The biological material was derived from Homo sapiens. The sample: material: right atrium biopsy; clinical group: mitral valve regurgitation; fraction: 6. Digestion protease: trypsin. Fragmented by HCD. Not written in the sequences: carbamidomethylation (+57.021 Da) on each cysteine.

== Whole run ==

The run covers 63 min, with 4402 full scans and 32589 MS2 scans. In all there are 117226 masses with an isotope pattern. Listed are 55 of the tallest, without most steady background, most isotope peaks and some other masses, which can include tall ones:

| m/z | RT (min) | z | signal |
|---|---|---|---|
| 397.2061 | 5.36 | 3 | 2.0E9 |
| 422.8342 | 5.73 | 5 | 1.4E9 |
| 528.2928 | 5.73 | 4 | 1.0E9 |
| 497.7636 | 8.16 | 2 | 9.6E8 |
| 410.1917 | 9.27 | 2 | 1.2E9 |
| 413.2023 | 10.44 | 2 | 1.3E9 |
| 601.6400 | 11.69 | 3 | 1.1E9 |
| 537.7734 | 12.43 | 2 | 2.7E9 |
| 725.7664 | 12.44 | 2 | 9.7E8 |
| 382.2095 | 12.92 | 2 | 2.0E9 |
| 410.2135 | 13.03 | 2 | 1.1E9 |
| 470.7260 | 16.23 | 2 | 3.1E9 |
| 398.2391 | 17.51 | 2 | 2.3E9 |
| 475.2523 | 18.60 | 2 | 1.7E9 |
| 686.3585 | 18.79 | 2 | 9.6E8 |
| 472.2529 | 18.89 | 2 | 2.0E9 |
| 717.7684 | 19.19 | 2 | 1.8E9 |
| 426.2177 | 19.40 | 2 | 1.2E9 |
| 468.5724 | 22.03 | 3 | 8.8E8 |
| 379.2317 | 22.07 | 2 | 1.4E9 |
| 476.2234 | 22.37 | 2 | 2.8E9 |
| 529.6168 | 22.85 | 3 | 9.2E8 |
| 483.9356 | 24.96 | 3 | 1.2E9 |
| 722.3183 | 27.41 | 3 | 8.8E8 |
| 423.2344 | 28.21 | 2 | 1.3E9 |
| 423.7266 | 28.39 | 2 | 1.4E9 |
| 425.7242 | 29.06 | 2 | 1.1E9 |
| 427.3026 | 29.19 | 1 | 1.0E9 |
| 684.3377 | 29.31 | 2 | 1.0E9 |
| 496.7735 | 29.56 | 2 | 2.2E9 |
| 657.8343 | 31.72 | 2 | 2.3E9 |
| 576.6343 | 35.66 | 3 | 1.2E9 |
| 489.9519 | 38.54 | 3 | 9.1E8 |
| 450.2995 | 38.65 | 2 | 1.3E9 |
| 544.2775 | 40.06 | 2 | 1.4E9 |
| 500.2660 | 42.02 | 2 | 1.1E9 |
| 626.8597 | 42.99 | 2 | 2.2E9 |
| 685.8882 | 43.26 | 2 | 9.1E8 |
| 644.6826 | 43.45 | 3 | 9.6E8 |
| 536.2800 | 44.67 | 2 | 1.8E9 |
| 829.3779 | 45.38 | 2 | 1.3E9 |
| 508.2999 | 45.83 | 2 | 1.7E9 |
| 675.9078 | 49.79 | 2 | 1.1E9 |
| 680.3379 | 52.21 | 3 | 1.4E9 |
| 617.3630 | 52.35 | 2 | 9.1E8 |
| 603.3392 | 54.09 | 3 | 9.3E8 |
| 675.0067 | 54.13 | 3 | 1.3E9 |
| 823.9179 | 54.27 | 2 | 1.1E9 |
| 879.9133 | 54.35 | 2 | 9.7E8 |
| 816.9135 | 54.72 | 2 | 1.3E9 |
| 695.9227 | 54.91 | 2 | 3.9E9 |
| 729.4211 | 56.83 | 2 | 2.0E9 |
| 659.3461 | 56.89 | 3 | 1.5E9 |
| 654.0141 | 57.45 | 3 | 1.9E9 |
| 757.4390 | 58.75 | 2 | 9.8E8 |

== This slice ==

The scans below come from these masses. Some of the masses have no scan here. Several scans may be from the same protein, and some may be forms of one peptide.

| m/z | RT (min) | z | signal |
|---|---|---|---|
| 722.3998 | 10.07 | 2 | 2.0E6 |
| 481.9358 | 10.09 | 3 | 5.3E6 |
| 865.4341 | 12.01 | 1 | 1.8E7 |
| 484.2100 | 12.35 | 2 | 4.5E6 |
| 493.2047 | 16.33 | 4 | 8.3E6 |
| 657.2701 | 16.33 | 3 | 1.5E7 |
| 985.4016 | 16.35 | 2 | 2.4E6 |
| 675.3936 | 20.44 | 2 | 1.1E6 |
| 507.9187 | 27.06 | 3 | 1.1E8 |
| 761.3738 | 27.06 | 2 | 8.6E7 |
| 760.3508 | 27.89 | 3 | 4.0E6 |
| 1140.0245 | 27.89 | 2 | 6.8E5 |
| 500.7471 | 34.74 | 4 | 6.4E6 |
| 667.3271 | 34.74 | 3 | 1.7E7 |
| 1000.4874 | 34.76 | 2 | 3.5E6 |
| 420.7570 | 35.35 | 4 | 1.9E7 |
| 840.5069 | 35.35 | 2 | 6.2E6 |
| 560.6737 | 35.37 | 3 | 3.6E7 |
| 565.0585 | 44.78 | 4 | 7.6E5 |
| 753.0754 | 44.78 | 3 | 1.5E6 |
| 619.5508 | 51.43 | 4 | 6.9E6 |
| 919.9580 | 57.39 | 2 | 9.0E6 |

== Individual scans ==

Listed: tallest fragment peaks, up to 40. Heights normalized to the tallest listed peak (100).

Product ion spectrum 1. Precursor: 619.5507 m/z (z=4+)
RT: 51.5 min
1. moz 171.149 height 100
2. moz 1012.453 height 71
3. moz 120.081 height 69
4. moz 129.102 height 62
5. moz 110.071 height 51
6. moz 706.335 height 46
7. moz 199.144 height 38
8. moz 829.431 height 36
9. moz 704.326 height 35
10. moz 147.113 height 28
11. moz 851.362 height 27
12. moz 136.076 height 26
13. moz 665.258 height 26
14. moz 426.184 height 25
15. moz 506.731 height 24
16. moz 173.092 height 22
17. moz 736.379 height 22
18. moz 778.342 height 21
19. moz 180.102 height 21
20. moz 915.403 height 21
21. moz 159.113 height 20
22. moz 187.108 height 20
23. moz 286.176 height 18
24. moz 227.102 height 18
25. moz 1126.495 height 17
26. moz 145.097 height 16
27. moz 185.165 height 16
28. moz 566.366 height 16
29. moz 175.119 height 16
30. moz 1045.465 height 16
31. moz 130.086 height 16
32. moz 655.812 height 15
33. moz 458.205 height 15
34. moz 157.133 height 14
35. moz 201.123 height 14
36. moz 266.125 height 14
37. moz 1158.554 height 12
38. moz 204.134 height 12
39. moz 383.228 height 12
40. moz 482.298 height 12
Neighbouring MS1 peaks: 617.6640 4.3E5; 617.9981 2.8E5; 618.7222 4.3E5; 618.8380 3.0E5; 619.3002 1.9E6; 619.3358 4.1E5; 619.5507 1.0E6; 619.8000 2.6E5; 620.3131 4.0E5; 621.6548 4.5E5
Assignments: -
Possible identities: no reliable match

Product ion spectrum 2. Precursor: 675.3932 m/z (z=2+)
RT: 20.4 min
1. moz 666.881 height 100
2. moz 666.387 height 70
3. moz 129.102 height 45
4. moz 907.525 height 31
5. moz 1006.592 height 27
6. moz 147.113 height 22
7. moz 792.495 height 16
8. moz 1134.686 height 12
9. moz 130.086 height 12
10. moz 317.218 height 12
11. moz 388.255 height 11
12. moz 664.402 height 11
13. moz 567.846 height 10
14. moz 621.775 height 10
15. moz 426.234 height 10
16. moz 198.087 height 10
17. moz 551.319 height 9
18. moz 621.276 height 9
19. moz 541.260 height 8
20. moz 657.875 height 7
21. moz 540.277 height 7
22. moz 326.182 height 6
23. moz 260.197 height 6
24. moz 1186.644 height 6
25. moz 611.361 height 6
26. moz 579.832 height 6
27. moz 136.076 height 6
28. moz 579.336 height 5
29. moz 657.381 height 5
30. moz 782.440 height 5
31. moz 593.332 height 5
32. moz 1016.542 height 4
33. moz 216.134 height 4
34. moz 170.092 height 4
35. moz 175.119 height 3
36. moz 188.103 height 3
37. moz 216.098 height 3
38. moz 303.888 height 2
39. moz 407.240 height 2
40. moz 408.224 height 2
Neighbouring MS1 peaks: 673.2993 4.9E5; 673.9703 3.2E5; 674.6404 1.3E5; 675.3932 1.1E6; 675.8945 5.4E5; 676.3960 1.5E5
Assignments: {"147.113": "y1 +K", "260.197": "y2 +L", "317.218": "y3 +G", "388.255": "y4 +A", "551.319": "y5 +Y", "664.402": "y6 +L", "792.495": "y7 +K", "907.525": "y8 +D", "1006.592": "y9 +V", "1134.686": "y10 +K", "567.846": "y10 2+", "611.361": "y11 2+ +S", "216.098": "b2 +QS", "129.102": "y1-H2O", "130.086": "y1-NH3", "198.087": "b2-H2O", "326.182": "b3-H2O", "426.234": "b4-NH3", "540.277": "b5-H2O", "541.260": "b5-NH3", "782.440": "b7-NH3", "1016.542": "b9-NH3", "1186.644": "b11-NH3", "593.332": "b11-H2O 2+", "188.103": "a2", "666.387": "prec-H2O 2+", "666.881": "prec-NH3 2+", "216.134": "internal SK", "136.076": "imm Y"}
Possible identities:
#1 QSKVDKLYAGLK [99%]

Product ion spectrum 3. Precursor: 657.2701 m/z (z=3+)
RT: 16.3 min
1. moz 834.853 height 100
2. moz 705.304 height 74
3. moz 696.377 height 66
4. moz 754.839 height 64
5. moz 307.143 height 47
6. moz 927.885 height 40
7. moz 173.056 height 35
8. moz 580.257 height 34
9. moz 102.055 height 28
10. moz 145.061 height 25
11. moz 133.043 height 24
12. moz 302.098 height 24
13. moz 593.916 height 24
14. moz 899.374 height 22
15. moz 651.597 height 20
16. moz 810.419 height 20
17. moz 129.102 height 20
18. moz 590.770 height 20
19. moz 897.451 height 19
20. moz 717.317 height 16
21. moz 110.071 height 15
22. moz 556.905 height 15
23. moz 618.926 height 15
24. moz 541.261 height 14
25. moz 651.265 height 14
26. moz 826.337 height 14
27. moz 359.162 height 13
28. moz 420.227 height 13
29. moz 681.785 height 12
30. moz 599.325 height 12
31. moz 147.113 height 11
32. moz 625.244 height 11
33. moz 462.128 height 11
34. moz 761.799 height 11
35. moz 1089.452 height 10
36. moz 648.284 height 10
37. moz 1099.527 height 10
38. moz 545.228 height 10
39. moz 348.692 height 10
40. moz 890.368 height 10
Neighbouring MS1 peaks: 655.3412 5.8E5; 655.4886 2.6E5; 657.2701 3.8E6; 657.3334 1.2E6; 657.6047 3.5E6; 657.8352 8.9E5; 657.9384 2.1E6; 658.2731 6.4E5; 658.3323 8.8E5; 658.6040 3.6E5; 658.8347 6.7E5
Assignments: {"147.113": "y1 +K", "307.143": "y2 +C", "420.227": "y3 +I", "580.257": "y4 +C", "717.317": "y5 +H", "359.162": "y5 2+", "590.770": "y9 2+", "648.284": "y10 2+ +D", "705.304": "y11 2+ +N", "754.839": "y12 2+ +V", "834.853": "y13 2+ +C", "556.905": "y13 3+", "899.374": "y14 2+ +E", "927.885": "y15 2+ +G", "618.926": "y15 3+", "173.056": "b2 +N(+0.98)G", "302.098": "b3 +E", "462.128": "b4 +C", "129.102": "y1-H2O", "826.337": "y13-NH3 2+", "890.368": "y14-H2O 2+", "145.061": "a2", "651.265": "prec-H2O 3+", "651.597": "prec-NH3 3+", "102.055": "imm E", "110.071": "imm H", "133.043": "imm C(cam)"}
Possible identities:
#1 N(+0.98)GECVNDRGSYHCICK [99%]

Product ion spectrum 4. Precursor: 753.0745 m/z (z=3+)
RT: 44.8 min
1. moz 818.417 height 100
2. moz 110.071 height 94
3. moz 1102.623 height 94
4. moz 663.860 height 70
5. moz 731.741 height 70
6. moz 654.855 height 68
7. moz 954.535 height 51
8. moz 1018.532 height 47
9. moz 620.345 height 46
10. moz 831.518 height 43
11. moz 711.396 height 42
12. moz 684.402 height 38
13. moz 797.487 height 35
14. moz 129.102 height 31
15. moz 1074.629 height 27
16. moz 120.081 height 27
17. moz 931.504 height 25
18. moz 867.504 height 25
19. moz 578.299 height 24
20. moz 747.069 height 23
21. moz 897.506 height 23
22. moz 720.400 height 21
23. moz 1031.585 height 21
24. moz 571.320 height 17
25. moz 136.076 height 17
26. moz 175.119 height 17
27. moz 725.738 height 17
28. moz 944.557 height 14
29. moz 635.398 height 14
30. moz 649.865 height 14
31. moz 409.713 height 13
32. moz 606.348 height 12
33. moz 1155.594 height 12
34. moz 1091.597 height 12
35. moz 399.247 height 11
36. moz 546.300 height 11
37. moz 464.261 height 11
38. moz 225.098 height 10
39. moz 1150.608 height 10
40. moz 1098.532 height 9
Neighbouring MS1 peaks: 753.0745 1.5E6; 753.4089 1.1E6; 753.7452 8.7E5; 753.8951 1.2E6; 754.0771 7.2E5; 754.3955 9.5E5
Assignments: {"175.119": "y1 +R", "818.417": "y7", "409.713": "y7 2+", "931.504": "y8 +L", "1018.532": "y9 +S", "1155.594": "y10 +H", "578.299": "y10 2+", "571.320": "b5", "684.402": "b6 +I", "797.487": "b7 +L", "399.247": "b7 2+", "944.557": "b8 +F", "1031.585": "b9 +S", "1102.623": "b10 +A", "620.345": "b11 2+ +H", "663.860": "b12 2+ +S", "720.400": "b13 2+ +L", "867.504": "y8-CH4SO", "954.535": "y9-CH4SO", "1091.597": "y10-CH4SO", "546.300": "y10-CH4SO 2+", "654.855": "b12-H2O 2+", "711.396": "b13-H2O 2+", "1074.629": "a10", "731.741": "prec-CH4SO 3+", "747.069": "prec-H2O 3+", "225.098": "internal HS", "110.071": "imm H", "120.081": "imm F"}
Possible identities:
#1 RSEVVILFSAHSLPM(+15.99)SVVNR [99%]

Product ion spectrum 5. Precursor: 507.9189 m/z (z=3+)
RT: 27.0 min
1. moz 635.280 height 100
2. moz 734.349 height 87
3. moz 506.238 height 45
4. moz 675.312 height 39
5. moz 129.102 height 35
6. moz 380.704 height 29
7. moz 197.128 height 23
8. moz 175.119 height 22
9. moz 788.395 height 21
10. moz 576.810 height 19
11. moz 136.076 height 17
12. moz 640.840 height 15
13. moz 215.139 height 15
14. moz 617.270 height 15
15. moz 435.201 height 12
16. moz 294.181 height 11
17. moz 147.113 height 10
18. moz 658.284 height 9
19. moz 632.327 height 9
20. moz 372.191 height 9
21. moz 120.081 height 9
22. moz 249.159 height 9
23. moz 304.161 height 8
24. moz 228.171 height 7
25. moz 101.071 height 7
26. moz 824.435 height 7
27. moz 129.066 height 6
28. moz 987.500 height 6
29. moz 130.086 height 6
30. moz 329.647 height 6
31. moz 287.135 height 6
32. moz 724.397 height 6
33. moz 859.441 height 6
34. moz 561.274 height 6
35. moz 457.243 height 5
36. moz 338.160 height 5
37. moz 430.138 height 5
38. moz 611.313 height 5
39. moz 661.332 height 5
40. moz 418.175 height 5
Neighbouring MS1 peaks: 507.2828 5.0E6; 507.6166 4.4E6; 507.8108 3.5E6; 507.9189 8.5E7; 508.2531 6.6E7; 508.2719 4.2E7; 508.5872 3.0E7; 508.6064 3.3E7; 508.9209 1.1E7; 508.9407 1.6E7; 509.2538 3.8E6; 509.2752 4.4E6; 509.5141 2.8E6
Assignments: {"175.119": "y1 +R", "304.161": "y2 +E", "435.201": "y3 +M", "506.238": "y4 +A", "635.280": "y5 +E", "734.349": "y6 +V", "228.171": "b2 +VK", "561.274": "b5 +EGM(+15.99)", "675.312": "b6 +N", "338.160": "b6 2+", "788.395": "b7 +I", "287.135": "y2-NH3", "418.175": "y3-NH3", "617.270": "y5-H2O", "611.313": "b6-CH4SO", "658.284": "b6-NH3", "329.647": "b6-NH3 2+", "724.397": "b7-CH4SO"}
Possible identities:
#1 VKEGM(+15.99)NIVEAMER [98%]

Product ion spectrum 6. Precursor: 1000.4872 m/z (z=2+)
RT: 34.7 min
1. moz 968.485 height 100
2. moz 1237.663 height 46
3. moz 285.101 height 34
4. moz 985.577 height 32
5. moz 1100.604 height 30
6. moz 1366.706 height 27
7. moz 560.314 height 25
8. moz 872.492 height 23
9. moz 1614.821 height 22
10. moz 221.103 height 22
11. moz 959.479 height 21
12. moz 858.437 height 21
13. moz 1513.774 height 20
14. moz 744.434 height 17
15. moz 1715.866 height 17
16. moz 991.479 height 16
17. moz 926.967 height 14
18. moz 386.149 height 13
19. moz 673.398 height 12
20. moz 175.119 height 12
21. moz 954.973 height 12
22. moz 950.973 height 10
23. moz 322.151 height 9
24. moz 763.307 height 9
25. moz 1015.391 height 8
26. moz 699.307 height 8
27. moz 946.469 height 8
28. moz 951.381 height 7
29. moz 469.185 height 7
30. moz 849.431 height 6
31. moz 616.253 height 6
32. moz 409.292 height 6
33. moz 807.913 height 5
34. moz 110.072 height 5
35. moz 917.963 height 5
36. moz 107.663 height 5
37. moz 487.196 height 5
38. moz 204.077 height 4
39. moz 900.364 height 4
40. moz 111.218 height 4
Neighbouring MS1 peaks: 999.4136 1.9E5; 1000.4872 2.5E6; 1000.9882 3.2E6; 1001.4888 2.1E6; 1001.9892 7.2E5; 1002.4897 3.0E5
Assignments: {"175.119": "y1 +R", "560.314": "y5", "673.398": "y6 +L", "744.434": "y7 +A", "872.492": "y8 +Q", "985.577": "y9 +I", "1100.604": "y10 +D", "1237.663": "y11 +H", "1366.706": "y12 +E", "1513.774": "y13 +F", "1614.821": "y14 +T", "807.913": "y14 2+", "1715.866": "y15 +T", "858.437": "y15 2+", "926.967": "y16 2+ +H", "285.101": "b2 +M(+15.99)H", "386.149": "b3 +T", "487.196": "b4 +T", "763.307": "b6 +FE", "900.364": "b7 +H", "1015.391": "b8 +D", "849.431": "y15-H2O 2+", "917.963": "y16-H2O 2+", "221.103": "b2-CH4SO", "322.151": "b3-CH4SO", "469.185": "b4-H2O", "616.253": "b5-H2O", "699.307": "b6-CH4SO", "968.485": "prec-CH4SO 2+", "991.479": "prec-H2O 2+", "110.072": "imm H"}
Possible identities:
#1 M(+15.99)HTTFEHDIQALGTQVR [99%]

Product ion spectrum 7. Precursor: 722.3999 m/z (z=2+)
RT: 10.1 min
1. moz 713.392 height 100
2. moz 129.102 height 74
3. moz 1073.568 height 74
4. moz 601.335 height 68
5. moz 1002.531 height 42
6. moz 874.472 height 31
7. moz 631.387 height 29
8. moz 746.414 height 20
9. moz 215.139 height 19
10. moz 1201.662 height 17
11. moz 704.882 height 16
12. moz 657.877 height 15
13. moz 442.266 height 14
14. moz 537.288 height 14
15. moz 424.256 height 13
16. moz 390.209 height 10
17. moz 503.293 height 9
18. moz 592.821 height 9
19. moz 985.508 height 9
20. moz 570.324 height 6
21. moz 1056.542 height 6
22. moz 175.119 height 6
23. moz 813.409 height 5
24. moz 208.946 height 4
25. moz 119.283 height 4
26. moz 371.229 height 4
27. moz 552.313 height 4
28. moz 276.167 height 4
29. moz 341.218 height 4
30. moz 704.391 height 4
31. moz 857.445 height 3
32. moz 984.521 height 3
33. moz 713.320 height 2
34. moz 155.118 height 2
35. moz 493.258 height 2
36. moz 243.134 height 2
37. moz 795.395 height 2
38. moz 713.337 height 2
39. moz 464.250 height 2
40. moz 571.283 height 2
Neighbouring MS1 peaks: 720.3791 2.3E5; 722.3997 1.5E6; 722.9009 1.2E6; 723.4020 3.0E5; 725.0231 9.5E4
Assignments: {"175.119": "y1 +R", "276.167": "y2 +T", "390.209": "y3 +N", "503.293": "y4 +L", "631.387": "y5 +K", "746.414": "y6 +D", "874.472": "y7 +Q", "1002.531": "y8 +Q", "1073.568": "y9 +A", "537.288": "y9 2+", "1201.662": "y10 +K", "601.335": "y10 2+", "657.877": "y11 2+ +I", "243.134": "b2 +EI", "371.229": "b3 +K", "442.266": "b4 +A", "570.324": "b5 +Q", "813.409": "b7 +QD", "857.445": "y7-NH3", "984.521": "y8-H2O", "985.508": "y8-NH3", "493.258": "y8-NH3 2+", "1056.542": "y9-NH3", "592.821": "y10-NH3 2+", "424.256": "b4-H2O", "552.313": "b5-H2O", "795.395": "b7-H2O", "215.139": "a2", "713.392": "prec-H2O 2+"}
Possible identities:
#1 EIKAQQDKLNTR [99%]

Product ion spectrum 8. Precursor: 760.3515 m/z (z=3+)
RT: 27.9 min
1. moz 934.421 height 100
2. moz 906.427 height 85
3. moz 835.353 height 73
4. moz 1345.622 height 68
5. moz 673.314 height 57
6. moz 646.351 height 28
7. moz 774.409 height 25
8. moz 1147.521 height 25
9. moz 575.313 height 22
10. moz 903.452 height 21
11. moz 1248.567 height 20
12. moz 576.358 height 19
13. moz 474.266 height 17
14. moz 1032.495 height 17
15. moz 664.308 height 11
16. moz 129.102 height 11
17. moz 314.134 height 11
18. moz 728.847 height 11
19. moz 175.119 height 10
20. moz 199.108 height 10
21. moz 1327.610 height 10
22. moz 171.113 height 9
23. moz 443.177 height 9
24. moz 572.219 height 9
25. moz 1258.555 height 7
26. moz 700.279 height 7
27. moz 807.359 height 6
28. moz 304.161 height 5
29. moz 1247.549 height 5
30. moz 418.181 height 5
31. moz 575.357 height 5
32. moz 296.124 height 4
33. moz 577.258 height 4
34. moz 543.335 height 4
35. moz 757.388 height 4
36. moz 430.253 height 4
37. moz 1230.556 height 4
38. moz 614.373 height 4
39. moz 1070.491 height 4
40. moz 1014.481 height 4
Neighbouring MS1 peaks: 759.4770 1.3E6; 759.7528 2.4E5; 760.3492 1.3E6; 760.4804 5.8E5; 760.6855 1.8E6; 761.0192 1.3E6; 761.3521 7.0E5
Assignments: {"175.119": "y1 +R", "304.161": "y2 +E", "474.266": "y4 +GL", "575.313": "y5 +T", "646.351": "y6 +A", "774.409": "y7 +Q", "903.452": "y8 +E", "1032.495": "y9 +E", "1147.521": "y10 +D", "1248.567": "y11 +T", "1345.622": "y12 +P", "673.314": "y12 2+", "577.258": "b5", "835.353": "b9", "418.181": "b9 2+", "934.421": "b10 +V", "1247.549": "b13 +PTD", "757.388": "y7-NH3", "1014.481": "y9-H2O", "1230.556": "y11-H2O", "1327.610": "y12-H2O", "664.308": "y12-H2O 2+", "807.359": "a9", "906.427": "a10", "171.113": "internal GL", "199.108": "internal PT", "296.124": "internal PTD-H2O", "314.134": "internal PTD", "443.177": "internal PTDE", "572.219": "internal PTDEE", "700.279": "internal PTDEEQ"}
Possible identities:
#1 MRSMASGGGVPTDEEQATGLER [99%]

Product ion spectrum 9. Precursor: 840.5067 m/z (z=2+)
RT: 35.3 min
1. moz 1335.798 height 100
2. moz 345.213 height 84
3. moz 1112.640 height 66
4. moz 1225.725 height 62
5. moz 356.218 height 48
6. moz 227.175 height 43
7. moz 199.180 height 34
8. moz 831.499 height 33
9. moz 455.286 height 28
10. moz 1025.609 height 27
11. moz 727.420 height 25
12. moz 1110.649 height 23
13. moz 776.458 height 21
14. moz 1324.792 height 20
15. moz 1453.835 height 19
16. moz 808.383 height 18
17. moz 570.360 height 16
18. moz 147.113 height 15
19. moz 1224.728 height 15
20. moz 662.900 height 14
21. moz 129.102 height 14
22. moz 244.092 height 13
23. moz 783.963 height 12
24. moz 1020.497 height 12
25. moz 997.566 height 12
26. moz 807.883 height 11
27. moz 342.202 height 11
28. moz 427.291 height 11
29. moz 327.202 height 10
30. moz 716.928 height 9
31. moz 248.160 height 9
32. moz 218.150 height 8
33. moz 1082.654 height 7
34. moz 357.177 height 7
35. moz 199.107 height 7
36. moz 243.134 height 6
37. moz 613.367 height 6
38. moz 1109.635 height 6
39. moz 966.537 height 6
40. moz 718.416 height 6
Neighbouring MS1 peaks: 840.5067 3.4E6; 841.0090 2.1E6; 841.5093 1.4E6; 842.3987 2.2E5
Assignments: {"147.113": "y1 +K", "248.160": "y2 +T", "345.213": "y3 +P", "570.360": "y5 +PK", "1025.609": "y9", "1112.640": "y10 +S", "1225.725": "y11 +L", "613.367": "y11 2+", "1324.792": "y12 +V", "662.900": "y12 2+", "1453.835": "y13 +E", "727.420": "y13 2+", "783.963": "y14 2+ +L", "227.175": "b2 +LL", "356.218": "b3 +E", "455.286": "b4 +V", "997.566": "b9", "1110.649": "b10 +L", "1335.798": "b12 +PK", "716.928": "b13 2+ +P", "129.102": "y1-H2O", "327.202": "y3-H2O", "718.416": "y13-H2O 2+", "199.180": "a2", "427.291": "a4", "1082.654": "a10", "831.499": "prec-H2O 2+", "199.107": "internal PT", "243.134": "internal LE", "342.202": "internal LEV"}
Possible identities:
#1 LLEVLSGERLPKPTK [99%]

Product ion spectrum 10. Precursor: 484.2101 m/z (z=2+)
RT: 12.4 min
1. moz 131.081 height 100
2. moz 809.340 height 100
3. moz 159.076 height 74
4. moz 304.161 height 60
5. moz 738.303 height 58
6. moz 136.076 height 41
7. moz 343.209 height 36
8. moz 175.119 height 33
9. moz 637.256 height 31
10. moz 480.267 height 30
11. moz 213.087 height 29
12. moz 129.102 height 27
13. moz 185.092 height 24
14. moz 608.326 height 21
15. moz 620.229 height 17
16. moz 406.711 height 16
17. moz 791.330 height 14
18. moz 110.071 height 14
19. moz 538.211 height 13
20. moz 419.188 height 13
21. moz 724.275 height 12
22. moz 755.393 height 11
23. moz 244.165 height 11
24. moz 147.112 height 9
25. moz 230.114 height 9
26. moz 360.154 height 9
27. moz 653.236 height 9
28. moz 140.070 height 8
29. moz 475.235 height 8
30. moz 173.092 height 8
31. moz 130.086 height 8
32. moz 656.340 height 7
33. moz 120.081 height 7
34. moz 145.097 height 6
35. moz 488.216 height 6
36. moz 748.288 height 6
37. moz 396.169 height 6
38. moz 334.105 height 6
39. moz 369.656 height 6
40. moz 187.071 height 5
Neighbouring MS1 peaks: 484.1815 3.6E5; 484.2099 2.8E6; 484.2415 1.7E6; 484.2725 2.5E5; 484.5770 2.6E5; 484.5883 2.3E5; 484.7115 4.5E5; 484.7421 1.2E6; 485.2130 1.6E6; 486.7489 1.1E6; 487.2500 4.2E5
Assignments: {"175.119": "y1 +R", "304.161": "y2 +E", "419.188": "y3 +D", "637.256": "y4 +W(+31.99)", "738.303": "y5 +T", "369.656": "y5 2+", "809.340": "y6 +A", "159.076": "b2 +SA", "230.114": "b3 +A", "620.229": "y4-NH3", "791.330": "y6-H2O", "396.169": "y6-H2O 2+", "131.081": "a2", "145.097": "internal AT-CO", "173.092": "internal AT", "334.105": "internal W(+31.99)D"}
Possible identities:
#1 SAATW(+31.99)DER [90%]

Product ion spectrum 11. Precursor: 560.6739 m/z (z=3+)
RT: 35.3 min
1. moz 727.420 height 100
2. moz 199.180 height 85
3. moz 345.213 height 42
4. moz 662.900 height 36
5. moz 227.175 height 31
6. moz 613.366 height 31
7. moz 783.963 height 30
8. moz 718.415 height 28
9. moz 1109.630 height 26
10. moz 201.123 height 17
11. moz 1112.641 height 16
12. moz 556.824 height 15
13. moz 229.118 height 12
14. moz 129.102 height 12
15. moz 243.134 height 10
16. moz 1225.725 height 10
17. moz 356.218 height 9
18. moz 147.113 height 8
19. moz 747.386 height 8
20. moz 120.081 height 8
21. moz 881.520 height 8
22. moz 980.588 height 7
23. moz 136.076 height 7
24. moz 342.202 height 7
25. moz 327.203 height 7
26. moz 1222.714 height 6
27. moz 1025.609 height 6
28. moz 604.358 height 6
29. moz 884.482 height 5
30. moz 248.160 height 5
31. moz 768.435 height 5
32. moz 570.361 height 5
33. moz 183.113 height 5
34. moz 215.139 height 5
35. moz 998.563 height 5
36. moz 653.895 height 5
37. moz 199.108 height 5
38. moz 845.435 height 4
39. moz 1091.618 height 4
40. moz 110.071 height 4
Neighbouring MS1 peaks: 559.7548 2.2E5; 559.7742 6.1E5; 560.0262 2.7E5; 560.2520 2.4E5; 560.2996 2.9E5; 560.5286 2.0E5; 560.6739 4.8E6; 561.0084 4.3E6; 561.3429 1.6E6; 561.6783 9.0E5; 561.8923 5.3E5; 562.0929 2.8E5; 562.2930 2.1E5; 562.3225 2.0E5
The same neutral mass as scan 9, at another charge and at about the same time. The peaks in common include scan 9's y5, y9, y10, y11, y11 2+, y12 2+, y13 2+ and y14 2+.
Assignments: {"147.113": "y1 +K", "248.160": "y2 +T", "345.213": "y3 +P", "570.361": "y5 +PK", "1025.609": "y9", "1112.641": "y10 +S", "556.824": "y10 2+", "1225.725": "y11 +L", "613.366": "y11 2+", "662.900": "y12 2+ +V", "727.420": "y13 2+ +E", "783.963": "y14 2+ +L", "227.175": "b2 +LL", "356.218": "b3 +E", "604.358": "b11 2+", "129.102": "y1-H2O", "327.203": "y3-H2O", "653.895": "y12-H2O 2+", "718.415": "y13-H2O 2+", "199.180": "a2", "183.113": "internal LS-H2O", "199.108": "internal PT", "201.123": "internal LS", "215.139": "internal LE-CO", "229.118": "internal EV", "243.134": "internal LE", "342.202": "internal LEV"}
Possible identities:
#1 LLEVLSGERLPKPTK [99%]

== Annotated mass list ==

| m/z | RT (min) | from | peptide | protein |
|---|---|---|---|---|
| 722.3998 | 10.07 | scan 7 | EIKAQQDKLNTR | SPTBN1 |
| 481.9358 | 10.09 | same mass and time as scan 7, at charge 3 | EIKAQQDKLNTR | SPTBN1 |
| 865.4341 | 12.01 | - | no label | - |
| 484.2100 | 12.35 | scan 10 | SAATW(+31.99)DER | SPTBN1 |
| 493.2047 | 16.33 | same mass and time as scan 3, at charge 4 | N(+0.98)GECVNDRGSYHCICK | FBN1 |
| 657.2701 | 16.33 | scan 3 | N(+0.98)GECVNDRGSYHCICK | FBN1 |
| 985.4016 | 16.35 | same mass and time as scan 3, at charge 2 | N(+0.98)GECVNDRGSYHCICK | FBN1 |
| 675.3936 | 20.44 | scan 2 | QSKVDKLYAGLK | SPTBN1 |
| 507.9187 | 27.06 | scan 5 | VKEGM(+15.99)NIVEAMER | PPIA |
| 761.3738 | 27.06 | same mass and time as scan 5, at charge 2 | VKEGM(+15.99)NIVEAMER | PPIA |
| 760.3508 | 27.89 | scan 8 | MRSMASGGGVPTDEEQATGLER | COX5B |
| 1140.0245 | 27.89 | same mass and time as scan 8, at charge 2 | MRSMASGGGVPTDEEQATGLER | COX5B |
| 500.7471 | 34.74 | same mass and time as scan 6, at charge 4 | M(+15.99)HTTFEHDIQALGTQVR | SPTBN1 |
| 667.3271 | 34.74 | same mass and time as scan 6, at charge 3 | M(+15.99)HTTFEHDIQALGTQVR | SPTBN1 |
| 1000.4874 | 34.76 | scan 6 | M(+15.99)HTTFEHDIQALGTQVR | SPTBN1 |
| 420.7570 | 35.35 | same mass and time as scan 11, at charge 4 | LLEVLSGERLPKPTK | SPTBN1 |
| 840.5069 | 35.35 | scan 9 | LLEVLSGERLPKPTK | SPTBN1 |
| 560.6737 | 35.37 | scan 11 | LLEVLSGERLPKPTK | SPTBN1 |
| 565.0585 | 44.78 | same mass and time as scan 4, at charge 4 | RSEVVILFSAHSLPM(+15.99)SVVNR | FECH |
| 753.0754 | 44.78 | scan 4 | RSEVVILFSAHSLPM(+15.99)SVVNR | FECH |
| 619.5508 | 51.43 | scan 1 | no label | - |
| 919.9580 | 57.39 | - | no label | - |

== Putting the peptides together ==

- Scans 2, 6, 7, 9, 10 and 11: 5 peptides of Spectrin beta chain, non-erythrocytic 1 (SPTBN1, Q01082). These scans cover residues 91-105, 925-936, 1673-1684, 1845-1861 and 2065-2072 of its 2364 residues.